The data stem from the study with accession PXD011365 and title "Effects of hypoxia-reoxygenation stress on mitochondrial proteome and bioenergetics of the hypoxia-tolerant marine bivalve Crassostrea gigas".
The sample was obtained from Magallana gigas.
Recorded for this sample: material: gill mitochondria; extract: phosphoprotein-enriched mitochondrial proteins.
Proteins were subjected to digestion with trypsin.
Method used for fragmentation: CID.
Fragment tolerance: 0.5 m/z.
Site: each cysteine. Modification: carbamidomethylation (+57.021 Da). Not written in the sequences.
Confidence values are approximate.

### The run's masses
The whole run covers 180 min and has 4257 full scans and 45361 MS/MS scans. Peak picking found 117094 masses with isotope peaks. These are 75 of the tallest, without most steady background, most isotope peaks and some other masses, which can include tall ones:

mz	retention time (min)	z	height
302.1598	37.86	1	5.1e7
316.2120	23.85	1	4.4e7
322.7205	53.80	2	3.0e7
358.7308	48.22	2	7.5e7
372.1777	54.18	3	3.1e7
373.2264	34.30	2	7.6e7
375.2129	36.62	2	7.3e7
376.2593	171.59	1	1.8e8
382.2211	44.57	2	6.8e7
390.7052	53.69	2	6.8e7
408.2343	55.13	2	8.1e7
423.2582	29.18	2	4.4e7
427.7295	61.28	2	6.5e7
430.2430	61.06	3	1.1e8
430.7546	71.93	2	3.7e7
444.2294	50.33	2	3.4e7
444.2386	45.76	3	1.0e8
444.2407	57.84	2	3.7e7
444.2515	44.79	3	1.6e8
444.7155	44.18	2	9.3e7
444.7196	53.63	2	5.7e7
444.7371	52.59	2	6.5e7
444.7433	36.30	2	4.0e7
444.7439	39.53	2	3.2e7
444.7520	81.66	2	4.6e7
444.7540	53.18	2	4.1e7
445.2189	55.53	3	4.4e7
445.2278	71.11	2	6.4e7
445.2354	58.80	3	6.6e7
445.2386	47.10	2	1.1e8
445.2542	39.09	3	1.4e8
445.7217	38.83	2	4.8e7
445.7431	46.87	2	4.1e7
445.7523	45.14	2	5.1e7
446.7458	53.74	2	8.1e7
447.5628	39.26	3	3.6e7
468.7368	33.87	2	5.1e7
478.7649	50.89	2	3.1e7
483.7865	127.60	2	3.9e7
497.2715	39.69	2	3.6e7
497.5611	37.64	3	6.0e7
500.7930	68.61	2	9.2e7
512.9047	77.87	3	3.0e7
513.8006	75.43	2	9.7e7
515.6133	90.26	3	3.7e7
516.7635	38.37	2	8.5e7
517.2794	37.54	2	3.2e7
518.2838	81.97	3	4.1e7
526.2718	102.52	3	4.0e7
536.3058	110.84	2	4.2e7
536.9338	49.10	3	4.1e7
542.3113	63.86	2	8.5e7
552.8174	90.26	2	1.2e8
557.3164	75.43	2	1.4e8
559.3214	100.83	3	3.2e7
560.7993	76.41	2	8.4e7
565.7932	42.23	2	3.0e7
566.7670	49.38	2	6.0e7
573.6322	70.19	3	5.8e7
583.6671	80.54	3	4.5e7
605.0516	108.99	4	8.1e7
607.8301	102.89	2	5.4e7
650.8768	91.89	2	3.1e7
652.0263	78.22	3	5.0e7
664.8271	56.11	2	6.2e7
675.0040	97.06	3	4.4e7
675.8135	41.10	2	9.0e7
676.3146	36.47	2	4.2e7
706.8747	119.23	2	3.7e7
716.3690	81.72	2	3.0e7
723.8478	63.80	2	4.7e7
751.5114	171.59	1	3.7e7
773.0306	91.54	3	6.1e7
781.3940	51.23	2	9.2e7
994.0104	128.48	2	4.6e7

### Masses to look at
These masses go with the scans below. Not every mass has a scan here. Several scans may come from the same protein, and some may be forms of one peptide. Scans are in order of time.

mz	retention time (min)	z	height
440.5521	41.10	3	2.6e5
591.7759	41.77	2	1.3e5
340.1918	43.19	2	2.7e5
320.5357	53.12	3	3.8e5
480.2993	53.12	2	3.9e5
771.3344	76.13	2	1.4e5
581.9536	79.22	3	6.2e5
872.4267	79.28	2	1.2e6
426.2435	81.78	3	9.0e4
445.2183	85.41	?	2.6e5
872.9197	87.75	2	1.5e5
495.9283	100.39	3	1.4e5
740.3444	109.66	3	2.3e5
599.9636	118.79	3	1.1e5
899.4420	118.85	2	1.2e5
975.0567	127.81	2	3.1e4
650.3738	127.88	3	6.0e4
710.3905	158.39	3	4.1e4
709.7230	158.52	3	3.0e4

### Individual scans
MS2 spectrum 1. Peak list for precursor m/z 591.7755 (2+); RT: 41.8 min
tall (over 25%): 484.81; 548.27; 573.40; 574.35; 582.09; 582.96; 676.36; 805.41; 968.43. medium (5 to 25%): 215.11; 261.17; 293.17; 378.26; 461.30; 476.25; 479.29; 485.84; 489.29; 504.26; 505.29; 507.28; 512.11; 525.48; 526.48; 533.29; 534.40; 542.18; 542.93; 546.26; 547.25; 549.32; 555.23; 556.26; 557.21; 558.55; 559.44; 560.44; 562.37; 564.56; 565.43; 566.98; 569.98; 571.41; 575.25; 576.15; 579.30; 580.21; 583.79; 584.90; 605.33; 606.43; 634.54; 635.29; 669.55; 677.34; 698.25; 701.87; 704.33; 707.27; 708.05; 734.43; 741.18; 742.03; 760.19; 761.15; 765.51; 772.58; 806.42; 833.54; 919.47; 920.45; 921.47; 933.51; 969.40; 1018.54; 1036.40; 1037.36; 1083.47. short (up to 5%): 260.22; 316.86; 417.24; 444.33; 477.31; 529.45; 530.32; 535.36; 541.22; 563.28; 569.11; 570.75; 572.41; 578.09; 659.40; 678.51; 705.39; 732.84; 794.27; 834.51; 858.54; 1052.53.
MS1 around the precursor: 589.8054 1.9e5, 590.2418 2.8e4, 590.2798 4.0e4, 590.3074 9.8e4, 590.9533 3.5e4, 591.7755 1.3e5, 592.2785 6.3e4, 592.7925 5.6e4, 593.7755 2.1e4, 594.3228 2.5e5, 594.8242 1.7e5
Peptide call: VDYEQCQIK [0.99]
From: non-specific serine/threonine protein kinase (A0A8W8LS04, Magallana gigas)
Ions assigned:
215.11: b2
260.22: y2
378.26: b3
484.81: y7(2+)
489.29: b4-18
507.28: b4
542.18: y8(2+)
548.27: y4
549.32: y4 isotope
582.96: precursor-18(2+)
635.29: b5
676.36: y5
677.34: y5 isotope
805.41: y6
806.42: y6 isotope
968.43: y7
969.40: y7 isotope
1036.40: b8
1037.36: b8 isotope
1083.47: y8

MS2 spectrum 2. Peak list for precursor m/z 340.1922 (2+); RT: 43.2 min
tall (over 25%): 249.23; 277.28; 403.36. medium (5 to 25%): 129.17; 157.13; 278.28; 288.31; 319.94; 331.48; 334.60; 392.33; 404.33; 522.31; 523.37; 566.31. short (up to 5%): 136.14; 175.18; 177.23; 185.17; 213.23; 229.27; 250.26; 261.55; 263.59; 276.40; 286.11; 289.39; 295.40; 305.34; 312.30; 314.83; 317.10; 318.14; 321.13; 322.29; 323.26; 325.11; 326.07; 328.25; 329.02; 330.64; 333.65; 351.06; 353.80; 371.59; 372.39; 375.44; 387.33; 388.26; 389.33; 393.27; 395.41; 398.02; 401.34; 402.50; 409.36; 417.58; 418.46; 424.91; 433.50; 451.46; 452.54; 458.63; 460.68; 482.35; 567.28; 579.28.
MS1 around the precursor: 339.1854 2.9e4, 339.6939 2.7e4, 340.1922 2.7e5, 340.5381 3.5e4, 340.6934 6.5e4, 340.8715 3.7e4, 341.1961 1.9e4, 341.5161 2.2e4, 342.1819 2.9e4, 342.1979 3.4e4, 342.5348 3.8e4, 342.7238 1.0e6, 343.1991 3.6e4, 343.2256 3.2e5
Peptide call: no peptide assigned

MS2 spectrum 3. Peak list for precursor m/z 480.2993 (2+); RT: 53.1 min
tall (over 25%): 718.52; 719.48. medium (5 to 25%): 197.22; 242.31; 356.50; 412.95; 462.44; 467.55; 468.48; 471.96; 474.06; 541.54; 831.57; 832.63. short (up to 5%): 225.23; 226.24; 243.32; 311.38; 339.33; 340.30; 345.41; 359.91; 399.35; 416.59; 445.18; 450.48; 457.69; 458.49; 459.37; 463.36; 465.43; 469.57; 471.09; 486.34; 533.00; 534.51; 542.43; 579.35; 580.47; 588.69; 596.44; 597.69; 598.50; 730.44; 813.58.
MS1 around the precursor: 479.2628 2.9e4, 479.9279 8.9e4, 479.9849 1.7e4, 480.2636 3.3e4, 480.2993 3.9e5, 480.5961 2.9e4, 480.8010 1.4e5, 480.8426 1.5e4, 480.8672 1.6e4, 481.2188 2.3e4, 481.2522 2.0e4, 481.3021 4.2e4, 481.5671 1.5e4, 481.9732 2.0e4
Peptide call: KIPFEVVK [0.99]
From: Proteasome subunit beta (CGI_10011558, K1PVF6, Magallana gigas)
Ions assigned:
225.23: b2-17
242.31: b2
339.33: b3
359.91: y6(2+)
468.48: b4-18
469.57: b4-18 isotope
486.34: b4
598.50: b5-17
718.52: y6
719.48: y6 isotope
831.57: y7
832.63: y7 isotope

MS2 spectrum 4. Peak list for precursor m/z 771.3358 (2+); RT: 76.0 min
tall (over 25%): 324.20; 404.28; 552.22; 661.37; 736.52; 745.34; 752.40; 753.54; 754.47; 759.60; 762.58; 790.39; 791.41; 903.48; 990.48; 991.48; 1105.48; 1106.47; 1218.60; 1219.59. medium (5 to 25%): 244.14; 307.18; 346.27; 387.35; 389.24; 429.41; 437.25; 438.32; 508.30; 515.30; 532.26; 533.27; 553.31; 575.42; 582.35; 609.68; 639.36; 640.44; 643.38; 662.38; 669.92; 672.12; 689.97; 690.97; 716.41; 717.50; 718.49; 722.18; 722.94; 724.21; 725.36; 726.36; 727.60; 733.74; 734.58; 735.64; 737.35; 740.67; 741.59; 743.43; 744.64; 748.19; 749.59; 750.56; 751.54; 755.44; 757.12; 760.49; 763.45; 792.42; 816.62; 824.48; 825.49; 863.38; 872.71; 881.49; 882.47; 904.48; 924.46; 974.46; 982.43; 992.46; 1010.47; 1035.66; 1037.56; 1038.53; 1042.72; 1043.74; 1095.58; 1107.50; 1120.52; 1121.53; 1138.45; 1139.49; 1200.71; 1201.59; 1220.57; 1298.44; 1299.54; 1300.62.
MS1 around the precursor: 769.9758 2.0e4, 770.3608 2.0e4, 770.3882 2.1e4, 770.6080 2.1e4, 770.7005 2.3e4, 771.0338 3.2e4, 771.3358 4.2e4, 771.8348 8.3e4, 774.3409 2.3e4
Peptide call: YCLDSLEEQCPK [0.99]
From: Rho guanine nucleotide exchange factor 12 (A0A8W8LA03, Magallana gigas)
Ions assigned:
244.14: y2
324.20: b2
404.28: y3
437.25: b3
515.30: y4-17
532.26: y4
533.27: y4 isotope
552.22: b4
639.36: b5
643.38: y5-18
661.37: y5
662.38: y5 isotope
689.97: y11(2+)
752.40: b6
762.58: precursor-18(2+)
790.39: y6
791.41: y6 isotope
863.38: b7-18
881.49: b7
882.47: b7 isotope
903.48: y7
904.48: y7 isotope
982.43: a8
990.48: y8
991.48: y8 isotope
1010.47: b8
1105.48: y9
1106.47: y9 isotope
1120.52: b9-18
1138.45: b9
1139.49: b9 isotope
1218.60: y10
1219.59: y10 isotope
1298.44: b10
1299.54: b10 isotope

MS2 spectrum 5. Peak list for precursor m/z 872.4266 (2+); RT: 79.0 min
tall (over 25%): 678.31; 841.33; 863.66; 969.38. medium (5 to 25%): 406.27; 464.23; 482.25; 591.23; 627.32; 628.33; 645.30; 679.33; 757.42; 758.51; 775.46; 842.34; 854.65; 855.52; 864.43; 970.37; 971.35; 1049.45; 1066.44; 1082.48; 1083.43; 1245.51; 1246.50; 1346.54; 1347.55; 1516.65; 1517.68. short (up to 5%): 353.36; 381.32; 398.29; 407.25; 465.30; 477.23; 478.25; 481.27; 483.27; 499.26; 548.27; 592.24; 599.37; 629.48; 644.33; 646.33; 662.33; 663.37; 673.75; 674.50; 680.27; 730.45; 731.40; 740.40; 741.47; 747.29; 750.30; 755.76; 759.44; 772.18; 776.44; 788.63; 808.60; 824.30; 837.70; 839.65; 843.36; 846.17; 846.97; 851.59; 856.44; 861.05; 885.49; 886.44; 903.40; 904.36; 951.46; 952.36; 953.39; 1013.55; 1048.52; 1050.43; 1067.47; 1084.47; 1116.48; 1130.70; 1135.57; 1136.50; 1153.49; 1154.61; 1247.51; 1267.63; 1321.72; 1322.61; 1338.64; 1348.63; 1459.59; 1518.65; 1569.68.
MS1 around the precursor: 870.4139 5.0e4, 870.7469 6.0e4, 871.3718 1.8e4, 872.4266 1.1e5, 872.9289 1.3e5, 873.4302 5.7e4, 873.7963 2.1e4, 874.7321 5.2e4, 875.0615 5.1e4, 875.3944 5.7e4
Peptide call: QVGLTYIQYSNACAR [0.99]
From: ATP synthase subunit epsilon, mitochondrial (A0A8W8LH83, Magallana gigas)
Ions assigned:
406.27: y3
407.25: y3 isotope
477.23: y4
478.25: y4 isotope
482.25: b5-17
483.27: b5-17 isotope
591.23: y5
592.24: y5 isotope
644.33: b6-18
645.30: b6-17
646.33: b6-17 isotope
662.33: b6
663.37: b6 isotope
678.31: y6
679.33: y6 isotope
757.42: b7-18
758.51: b7-17 or y13(2+)
775.46: b7
776.44: b7 isotope
841.33: y7
842.34: y7 isotope
863.66: precursor-18(2+)
885.49: b8-18
903.40: b8
904.36: b8 isotope
952.36: y8-17
953.39: y8-17 isotope
969.38: y8
970.37: y8 isotope
1048.52: b9-18
1049.45: b9-17
1050.43: b9-17 isotope
1066.44: b9
1067.47: b9 isotope
1082.48: y9
1083.43: y9 isotope
1153.49: b10
1154.61: b10 isotope
1245.51: y10
1246.50: y10 isotope
1267.63: b11
1321.72: b12-17
1322.61: b12-17 isotope
1338.64: b12
1346.54: y11
1347.55: y11 isotope
1516.65: y13
1517.68: y13 isotope

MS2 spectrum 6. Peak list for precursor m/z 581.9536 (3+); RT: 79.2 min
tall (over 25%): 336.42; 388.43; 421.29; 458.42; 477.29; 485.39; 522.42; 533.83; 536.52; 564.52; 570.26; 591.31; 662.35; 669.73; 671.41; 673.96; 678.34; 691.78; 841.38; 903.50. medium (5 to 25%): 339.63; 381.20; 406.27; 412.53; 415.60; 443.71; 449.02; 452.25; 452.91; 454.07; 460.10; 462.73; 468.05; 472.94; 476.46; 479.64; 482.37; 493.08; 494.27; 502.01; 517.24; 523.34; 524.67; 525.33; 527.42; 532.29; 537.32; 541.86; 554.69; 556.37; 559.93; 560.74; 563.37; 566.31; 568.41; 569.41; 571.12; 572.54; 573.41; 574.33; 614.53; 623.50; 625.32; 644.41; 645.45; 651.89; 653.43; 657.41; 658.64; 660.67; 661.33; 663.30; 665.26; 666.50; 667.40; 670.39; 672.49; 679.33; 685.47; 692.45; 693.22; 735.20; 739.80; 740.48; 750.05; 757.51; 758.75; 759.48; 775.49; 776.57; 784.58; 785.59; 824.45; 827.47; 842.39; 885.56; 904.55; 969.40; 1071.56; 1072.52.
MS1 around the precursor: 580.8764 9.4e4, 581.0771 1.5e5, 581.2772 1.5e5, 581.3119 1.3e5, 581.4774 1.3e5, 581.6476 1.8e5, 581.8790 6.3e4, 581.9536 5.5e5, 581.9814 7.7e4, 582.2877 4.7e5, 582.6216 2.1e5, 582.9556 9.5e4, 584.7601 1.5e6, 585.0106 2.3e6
The same neutral mass as scan 5, at another charge and at about the same time. Recurring here: that scan's b7, b8, y3, y4, y5, y6, y7 and y8.
Peptide call: QVGLTYIQYSNACAR [0.99]
From: ATP synthase subunit epsilon, mitochondrial (A0A8W8LH83, Magallana gigas)
Ions assigned:
388.43: b7(2+)
406.27: y3
421.29: y7(2+)
452.25: b8(2+)
477.29: y4
482.37: b5-17
485.39: y8(2+)
533.83: b9(2+)
541.86: y9(2+)
591.31: y5
623.50: y10(2+)
644.41: b6-18
662.35: b6
663.30: b6 isotope
669.73: b12(2+)
673.96: y11(2+)
678.34: y6
679.33: y6 isotope
750.05: b13(2+) or y13-18(2+)
775.49: b7
776.57: b7 isotope
785.59: b14(2+)
841.38: y7
842.39: y7 isotope
885.56: b8-18
903.50: b8
904.55: b8 isotope
969.40: y8

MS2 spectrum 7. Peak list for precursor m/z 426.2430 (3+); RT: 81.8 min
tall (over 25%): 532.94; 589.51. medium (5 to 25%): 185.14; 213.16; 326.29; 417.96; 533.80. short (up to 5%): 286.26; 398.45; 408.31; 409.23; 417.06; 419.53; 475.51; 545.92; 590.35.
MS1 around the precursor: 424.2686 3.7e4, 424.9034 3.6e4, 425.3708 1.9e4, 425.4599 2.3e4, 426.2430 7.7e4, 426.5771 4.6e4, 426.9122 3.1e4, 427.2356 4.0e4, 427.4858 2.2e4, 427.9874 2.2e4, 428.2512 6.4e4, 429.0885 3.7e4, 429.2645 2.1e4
Peptide call: VLDDFALKVEK [0.99]
From: Letm1 RBD domain-containing protein (A0A8W8KXU2, Magallana gigas)
Ions assigned:
185.14: a2
213.16: b2
417.96: y7(2+)
475.51: y8(2+)
532.94: y9(2+)
589.51: y10(2+)

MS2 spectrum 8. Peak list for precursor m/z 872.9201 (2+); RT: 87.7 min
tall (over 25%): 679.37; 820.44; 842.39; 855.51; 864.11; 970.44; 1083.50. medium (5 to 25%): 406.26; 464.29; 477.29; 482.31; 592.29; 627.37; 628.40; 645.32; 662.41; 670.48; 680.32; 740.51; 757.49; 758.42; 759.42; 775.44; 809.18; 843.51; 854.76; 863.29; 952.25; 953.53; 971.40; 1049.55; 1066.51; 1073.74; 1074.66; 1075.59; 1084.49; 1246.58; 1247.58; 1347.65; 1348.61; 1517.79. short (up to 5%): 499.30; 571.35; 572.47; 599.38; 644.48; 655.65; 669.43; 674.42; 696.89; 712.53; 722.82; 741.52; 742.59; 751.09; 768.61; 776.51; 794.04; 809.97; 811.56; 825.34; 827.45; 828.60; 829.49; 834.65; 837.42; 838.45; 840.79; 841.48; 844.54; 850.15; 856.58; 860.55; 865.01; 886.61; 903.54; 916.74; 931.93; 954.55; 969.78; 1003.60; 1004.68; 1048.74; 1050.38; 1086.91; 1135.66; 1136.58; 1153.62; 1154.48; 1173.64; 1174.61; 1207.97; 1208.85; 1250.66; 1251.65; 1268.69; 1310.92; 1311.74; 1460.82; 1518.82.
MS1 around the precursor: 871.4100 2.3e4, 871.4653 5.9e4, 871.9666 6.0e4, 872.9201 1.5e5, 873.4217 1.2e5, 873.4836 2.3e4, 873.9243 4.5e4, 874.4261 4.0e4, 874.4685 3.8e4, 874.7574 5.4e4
Relative to scan 6, this peptide measures about 0.99 Da heavier. The peaks in common include scan 6's b6, b7, b8, y3 and y4.
Peptide call: QVGLTYIQYSN(deam)ACAR [0.99]
From: ATP synthase subunit epsilon, mitochondrial (A0A8W8LH83, Magallana gigas)
Ions assigned:
406.26: y3
477.29: y4
482.31: b5-17
499.30: b5
592.29: y5
645.32: b6-17
662.41: b6
679.37: y6
680.32: y6 isotope
757.49: b7-18
758.42: b7-17
775.44: b7
825.34: y7-17
842.39: y7
843.51: y7 isotope
864.11: precursor-18(2+)
903.54: b8
970.44: y8
971.40: y8 isotope
1049.55: b9-17
1050.38: b9-17 isotope
1083.50: y9
1084.49: y9 isotope
1135.66: b10-18
1153.62: b10
1154.48: b10 isotope
1246.58: y10
1247.58: y10 isotope
1250.66: b11-18
1251.65: b11-17
1268.69: b11
1347.65: y11
1348.61: y11 isotope
1517.79: y13
1518.82: y13 isotope

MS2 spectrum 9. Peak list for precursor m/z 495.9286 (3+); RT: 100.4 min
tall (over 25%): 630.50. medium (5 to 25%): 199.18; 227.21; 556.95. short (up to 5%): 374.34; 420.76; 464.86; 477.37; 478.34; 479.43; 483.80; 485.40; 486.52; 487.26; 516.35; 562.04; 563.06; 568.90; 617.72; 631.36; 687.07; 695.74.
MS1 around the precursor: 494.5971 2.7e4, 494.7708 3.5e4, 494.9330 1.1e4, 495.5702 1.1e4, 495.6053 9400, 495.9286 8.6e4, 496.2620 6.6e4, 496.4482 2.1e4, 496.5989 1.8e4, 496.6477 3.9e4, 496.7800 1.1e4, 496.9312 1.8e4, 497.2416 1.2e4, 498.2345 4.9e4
Peptide call: LLFIADHCPMLR [0.99]
From: PCI domain-containing protein (A0A8W8MNZ9, Magallana gigas)
Ions assigned:
199.18: a2
227.21: b2
420.76: y10(3+)
556.95: y9(2+)
630.50: y10(2+)
687.07: y11(2+)

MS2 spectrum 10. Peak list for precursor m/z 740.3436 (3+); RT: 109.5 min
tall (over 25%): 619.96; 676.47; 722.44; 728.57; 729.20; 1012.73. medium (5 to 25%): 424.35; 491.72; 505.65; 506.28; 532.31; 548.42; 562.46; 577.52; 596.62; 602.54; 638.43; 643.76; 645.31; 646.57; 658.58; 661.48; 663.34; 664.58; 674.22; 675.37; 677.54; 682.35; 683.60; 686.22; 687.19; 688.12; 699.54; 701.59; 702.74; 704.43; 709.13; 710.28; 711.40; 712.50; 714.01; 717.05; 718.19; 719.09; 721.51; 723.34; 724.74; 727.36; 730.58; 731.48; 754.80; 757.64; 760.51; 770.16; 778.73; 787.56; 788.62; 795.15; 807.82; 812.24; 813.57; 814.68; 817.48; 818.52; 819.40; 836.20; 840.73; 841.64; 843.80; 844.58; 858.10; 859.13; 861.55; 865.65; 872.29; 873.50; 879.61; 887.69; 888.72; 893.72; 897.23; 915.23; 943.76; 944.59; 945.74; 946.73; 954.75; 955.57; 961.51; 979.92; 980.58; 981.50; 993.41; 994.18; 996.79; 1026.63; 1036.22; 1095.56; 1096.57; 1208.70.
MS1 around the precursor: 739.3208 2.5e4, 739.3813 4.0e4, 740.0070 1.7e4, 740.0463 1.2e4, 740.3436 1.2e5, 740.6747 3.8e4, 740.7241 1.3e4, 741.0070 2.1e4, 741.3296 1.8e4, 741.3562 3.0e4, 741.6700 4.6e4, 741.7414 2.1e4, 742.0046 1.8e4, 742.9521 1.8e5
Peptide call: GHDDLGDHYLDYGDLSNALK with an M+1 precursor [0.99]
From: PCI domain-containing protein (A0A8W8MNZ9, Magallana gigas)
Ions assigned:
532.31: y5
548.42: y10(2+)
562.46: b10(2+)
619.96: b11(2+)
645.31: y6
701.59: b12(2+)
710.28: b7
754.80: y13(2+)
760.51: y7
787.56: b14(2+)
817.48: y8
818.52: y8 isotope
843.80: b15(2+)
887.69: b16(2+)
979.92: b18(2+)
980.58: y9
981.50: y9 isotope
1012.73: y18(2+)
1095.56: y10
1096.57: y10 isotope
1208.70: y11

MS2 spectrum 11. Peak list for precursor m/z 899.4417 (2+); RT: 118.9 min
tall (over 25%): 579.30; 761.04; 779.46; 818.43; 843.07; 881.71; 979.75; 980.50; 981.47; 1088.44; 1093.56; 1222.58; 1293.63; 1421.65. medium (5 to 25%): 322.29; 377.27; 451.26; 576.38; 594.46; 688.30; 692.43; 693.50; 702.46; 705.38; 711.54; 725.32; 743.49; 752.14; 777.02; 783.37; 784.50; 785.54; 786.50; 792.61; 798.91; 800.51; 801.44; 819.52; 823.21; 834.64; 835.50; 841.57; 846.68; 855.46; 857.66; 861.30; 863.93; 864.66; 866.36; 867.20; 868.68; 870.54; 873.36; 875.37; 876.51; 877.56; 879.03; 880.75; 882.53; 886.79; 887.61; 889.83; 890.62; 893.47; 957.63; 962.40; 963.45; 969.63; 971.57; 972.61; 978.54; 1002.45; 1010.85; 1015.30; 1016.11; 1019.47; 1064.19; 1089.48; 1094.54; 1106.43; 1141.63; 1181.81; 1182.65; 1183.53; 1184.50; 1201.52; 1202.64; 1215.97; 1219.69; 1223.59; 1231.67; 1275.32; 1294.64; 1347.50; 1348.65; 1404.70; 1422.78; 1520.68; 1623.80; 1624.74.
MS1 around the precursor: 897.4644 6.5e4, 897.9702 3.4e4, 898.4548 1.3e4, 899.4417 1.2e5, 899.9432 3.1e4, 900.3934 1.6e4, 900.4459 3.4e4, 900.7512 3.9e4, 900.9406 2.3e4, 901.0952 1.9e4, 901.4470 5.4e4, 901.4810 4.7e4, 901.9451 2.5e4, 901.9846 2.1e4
Peptide call: NYVQAEISNSLQEFR [0.99]
From: Rho guanine nucleotide exchange factor 12 (A0A8W8LA03, Magallana gigas)
Ions assigned:
322.29: y2
377.27: b3
451.26: y3
576.38: b5
579.30: y4
688.30: b6-17
692.43: y5
693.50: y5 isotope
705.38: b6
711.54: y12(2+)
761.04: y13(2+)
779.46: y6
801.44: b7-17
818.43: b7
819.52: b7 isotope
893.47: y7
963.45: y8-17
980.50: y8
981.47: y8 isotope
1002.45: b9-17
1019.47: b9
1088.44: b10-18
1093.56: y9
1094.54: y9 isotope
1106.43: b10
1201.52: b11-18
1202.64: b11-18 isotope
1219.69: b11
1222.58: y10
1223.59: y10 isotope
1293.63: y11
1294.64: y11 isotope
1404.70: y12-17
1421.65: y12
1422.78: y12 isotope
1520.68: y13
1623.80: b14

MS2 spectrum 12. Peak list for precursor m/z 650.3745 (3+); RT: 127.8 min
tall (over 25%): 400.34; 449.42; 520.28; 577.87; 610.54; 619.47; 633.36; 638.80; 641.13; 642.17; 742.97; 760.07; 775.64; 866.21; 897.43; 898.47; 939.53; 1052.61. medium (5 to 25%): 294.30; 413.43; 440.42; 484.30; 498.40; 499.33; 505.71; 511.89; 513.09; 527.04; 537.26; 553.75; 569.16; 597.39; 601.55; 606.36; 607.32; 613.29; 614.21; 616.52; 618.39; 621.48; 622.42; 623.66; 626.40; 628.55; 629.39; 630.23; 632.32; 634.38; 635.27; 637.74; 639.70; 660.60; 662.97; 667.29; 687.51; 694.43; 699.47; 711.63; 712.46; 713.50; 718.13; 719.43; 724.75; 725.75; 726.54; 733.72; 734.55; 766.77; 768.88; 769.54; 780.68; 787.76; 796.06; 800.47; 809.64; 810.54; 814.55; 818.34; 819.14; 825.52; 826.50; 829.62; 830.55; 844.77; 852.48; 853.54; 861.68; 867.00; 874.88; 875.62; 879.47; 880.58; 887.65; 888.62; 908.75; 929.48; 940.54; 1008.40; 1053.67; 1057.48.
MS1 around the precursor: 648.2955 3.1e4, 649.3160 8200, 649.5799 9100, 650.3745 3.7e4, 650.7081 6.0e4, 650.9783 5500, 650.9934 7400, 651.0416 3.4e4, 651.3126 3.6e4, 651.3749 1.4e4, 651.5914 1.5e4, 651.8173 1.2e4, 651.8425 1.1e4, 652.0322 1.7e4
Peptide call: TVLVAEVLNIPTAEVPQR [0.99]
From: Rho guanine nucleotide exchange factor 12 (A0A8W8LA03, Magallana gigas)
Ions assigned:
400.34: y3
449.42: y8(2+)
484.30: b5
499.33: y4
505.71: y9(2+)
527.04: b10(2+)
613.29: b6
614.21: b6 isotope
619.47: y11(2+)
694.43: b7-18
699.47: y6
712.46: b7
713.50: b7 isotope
760.07: y14-18(2+)
768.88: y14(2+)
775.64: b15(2+)
800.47: y7
825.52: b8
826.50: b8 isotope
897.43: y8
898.47: y8 isotope
939.53: b9
940.54: b9 isotope
1052.61: b10
1053.67: b10 isotope

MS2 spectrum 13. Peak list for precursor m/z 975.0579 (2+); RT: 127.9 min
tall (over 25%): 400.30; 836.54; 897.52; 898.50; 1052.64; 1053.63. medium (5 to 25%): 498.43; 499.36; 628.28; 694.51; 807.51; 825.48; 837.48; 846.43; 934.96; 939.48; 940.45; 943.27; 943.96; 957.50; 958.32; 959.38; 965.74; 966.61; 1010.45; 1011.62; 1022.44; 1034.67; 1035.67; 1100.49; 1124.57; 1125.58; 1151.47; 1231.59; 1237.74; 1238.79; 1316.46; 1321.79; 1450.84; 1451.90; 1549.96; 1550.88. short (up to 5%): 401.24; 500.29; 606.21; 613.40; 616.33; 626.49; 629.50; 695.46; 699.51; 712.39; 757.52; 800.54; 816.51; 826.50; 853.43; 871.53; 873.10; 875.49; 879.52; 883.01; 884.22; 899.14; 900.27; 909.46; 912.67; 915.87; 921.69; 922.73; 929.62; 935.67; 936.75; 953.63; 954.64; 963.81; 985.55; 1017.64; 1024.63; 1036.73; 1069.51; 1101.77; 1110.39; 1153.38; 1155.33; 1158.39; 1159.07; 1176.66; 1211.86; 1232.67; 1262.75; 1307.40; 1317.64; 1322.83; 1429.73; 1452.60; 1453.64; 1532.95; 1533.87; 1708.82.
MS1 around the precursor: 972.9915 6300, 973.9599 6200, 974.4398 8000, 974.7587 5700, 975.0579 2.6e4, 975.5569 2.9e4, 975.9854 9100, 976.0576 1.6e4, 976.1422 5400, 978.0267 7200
The same neutral mass as scan 12, in a different charge state and at about the same time. Shared peaks include scan 12's b8, b9, b10, y3, y4, y6, y7 and y8.
Peptide call: TVLVAEVLNIPTAEVPQR [0.99]
From: Rho guanine nucleotide exchange factor 12 (A0A8W8LA03, Magallana gigas)
Ions assigned:
400.30: y3
401.24: y3 isotope
499.36: y4
500.29: y4 isotope
613.40: b6
628.28: y5
694.51: b7-18
695.46: b7-18 isotope
699.51: y6
712.39: b7
800.54: y7
807.51: b8-18
825.48: b8
826.50: b8 isotope
879.52: y8-18
897.52: y8
898.50: y8 isotope
921.69: b9-18
939.48: b9
940.45: b9 isotope
1010.45: y9
1011.62: y9 isotope
1034.67: b10-18
1035.67: b10-17
1036.73: b10-17 isotope
1052.64: b10
1053.63: b10 isotope
1124.57: y10
1125.58: y10 isotope
1237.74: y11
1321.79: b13
1322.83: b13 isotope
1450.84: b14
1451.90: b14 isotope
1532.95: b15-17
1533.87: b15-17 isotope
1549.96: b15
1550.88: b15 isotope

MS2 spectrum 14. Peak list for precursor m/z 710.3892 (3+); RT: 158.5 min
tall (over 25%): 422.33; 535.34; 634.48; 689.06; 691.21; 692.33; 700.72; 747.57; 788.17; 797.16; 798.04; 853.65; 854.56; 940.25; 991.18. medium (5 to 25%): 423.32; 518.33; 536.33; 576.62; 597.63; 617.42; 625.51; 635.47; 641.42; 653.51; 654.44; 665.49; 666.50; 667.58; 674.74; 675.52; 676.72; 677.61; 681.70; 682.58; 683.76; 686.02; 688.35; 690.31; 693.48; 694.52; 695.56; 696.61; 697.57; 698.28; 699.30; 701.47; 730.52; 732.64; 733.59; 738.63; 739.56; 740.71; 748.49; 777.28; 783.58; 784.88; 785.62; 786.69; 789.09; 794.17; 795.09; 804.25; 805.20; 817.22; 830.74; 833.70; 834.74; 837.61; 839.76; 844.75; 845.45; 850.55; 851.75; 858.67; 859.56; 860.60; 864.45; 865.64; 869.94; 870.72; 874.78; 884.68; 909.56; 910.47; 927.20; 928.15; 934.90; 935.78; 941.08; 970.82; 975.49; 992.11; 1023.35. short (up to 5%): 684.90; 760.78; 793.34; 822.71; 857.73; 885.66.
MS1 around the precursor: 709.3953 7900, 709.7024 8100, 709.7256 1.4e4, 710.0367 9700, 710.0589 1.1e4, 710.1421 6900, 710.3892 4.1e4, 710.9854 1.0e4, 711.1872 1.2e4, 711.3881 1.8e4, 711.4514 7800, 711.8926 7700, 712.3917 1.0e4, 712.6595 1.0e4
Peptide call: SVDCHVVLLEDLLVLFQK with an M+2 precursor [0.99]
From: Rho guanine nucleotide exchange factor 12 (A0A8W8LA03, Magallana gigas)
Ions assigned:
422.33: y3
423.32: y3 isotope
518.33: y4-17
535.34: y4
536.33: y4 isotope
617.42: y5-17
634.48: y5
635.47: y5 isotope
691.21: b12(2+)
698.28: b6
730.52: y6-17
738.63: b13-18(2+)
747.57: y6
748.49: y6 isotope
788.17: b14-18(2+)
797.16: b14(2+)
833.70: y14(2+)
853.65: b15(2+)
910.47: b8
927.20: b16(2+)
991.18: b17(2+)

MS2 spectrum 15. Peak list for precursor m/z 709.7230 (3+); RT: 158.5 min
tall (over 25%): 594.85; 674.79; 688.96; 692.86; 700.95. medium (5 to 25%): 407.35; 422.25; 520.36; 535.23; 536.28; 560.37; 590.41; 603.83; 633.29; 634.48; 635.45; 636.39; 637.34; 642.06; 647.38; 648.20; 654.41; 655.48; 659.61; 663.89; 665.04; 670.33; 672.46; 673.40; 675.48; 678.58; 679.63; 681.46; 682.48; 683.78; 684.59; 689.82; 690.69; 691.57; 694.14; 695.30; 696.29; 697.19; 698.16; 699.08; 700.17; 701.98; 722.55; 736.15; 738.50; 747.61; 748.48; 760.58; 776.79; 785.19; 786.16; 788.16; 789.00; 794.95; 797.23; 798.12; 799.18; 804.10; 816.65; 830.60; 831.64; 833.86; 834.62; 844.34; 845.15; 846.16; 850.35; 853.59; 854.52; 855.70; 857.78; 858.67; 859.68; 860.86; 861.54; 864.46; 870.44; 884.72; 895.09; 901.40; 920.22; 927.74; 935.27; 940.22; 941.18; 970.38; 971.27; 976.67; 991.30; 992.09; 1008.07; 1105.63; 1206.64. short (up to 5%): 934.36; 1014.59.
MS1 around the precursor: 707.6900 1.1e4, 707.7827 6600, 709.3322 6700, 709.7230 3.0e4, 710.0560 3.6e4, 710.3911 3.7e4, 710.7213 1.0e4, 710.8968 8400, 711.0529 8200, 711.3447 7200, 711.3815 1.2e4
Peptide call: SVDCHVVLLEDLLVLFQK [0.75]
From: Rho guanine nucleotide exchange factor 12 (A0A8W8LA03, Magallana gigas), if the peptide is right
Ions assigned:
422.25: y3
535.23: y4
536.28: y4 isotope
634.48: y5 or b11(2+)
747.61: y6 or b13(2+)
788.16: b14-18(2+)
797.23: b14(2+) or b7
833.86: y14(2+)
853.59: b15(2+)

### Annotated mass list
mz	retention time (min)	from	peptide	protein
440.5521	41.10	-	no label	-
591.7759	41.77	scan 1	VDYEQCQIK	non-specific serine/threonine protein kinase (A0A8W8LS04)
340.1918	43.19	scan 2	no label	-
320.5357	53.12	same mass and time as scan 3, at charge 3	KIPFEVVK	Proteasome subunit beta (K1PVF6)
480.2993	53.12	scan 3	KIPFEVVK	Proteasome subunit beta (K1PVF6)
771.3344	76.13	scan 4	YCLDSLEEQCPK	Rho guanine nucleotide exchange factor 12 (A0A8W8LA03)
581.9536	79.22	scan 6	QVGLTYIQYSNACAR	ATP synthase subunit epsilon, mitochondrial (A0A8W8LH83)
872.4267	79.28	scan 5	QVGLTYIQYSNACAR	ATP synthase subunit epsilon, mitochondrial (A0A8W8LH83)
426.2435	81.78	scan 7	VLDDFALKVEK	Letm1 RBD domain-containing protein (A0A8W8KXU2)
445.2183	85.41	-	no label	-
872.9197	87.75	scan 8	QVGLTYIQYSN(deam)ACAR	ATP synthase subunit epsilon, mitochondrial (A0A8W8LH83)
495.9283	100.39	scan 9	LLFIADHCPMLR	PCI domain-containing protein (A0A8W8MNZ9)
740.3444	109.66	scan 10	GHDDLGDHYLDYGDLSNALK with an M+1 precursor	PCI domain-containing protein (A0A8W8MNZ9)
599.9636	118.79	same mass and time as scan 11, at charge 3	NYVQAEISNSLQEFR	Rho guanine nucleotide exchange factor 12 (A0A8W8LA03)
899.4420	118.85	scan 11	NYVQAEISNSLQEFR	Rho guanine nucleotide exchange factor 12 (A0A8W8LA03)
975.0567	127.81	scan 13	TVLVAEVLNIPTAEVPQR	Rho guanine nucleotide exchange factor 12 (A0A8W8LA03)
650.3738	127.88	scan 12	TVLVAEVLNIPTAEVPQR	Rho guanine nucleotide exchange factor 12 (A0A8W8LA03)
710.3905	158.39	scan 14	SVDCHVVLLEDLLVLFQK with an M+2 precursor	Rho guanine nucleotide exchange factor 12 (A0A8W8LA03)
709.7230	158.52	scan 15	SVDCHVVLLEDLLVLFQK (uncertain)	Rho guanine nucleotide exchange factor 12 (A0A8W8LA03), if the peptide is right

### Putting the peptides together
- Scans 4, 11, 12, 13 and 14: 4 peptides of Rho guanine nucleotide exchange factor 12 (A0A8W8LA03, Magallana gigas). These scans cover residues 599-613, 756-767, 1213-1230 and 1392-1409 of its 1849 residues. Scan 15 may belong here too.
- Scans 9 and 10: 2 peptides of PCI domain-containing protein (A0A8W8MNZ9, Magallana gigas). These scans cover residues 59-70 and 159-178 of its 484 residues.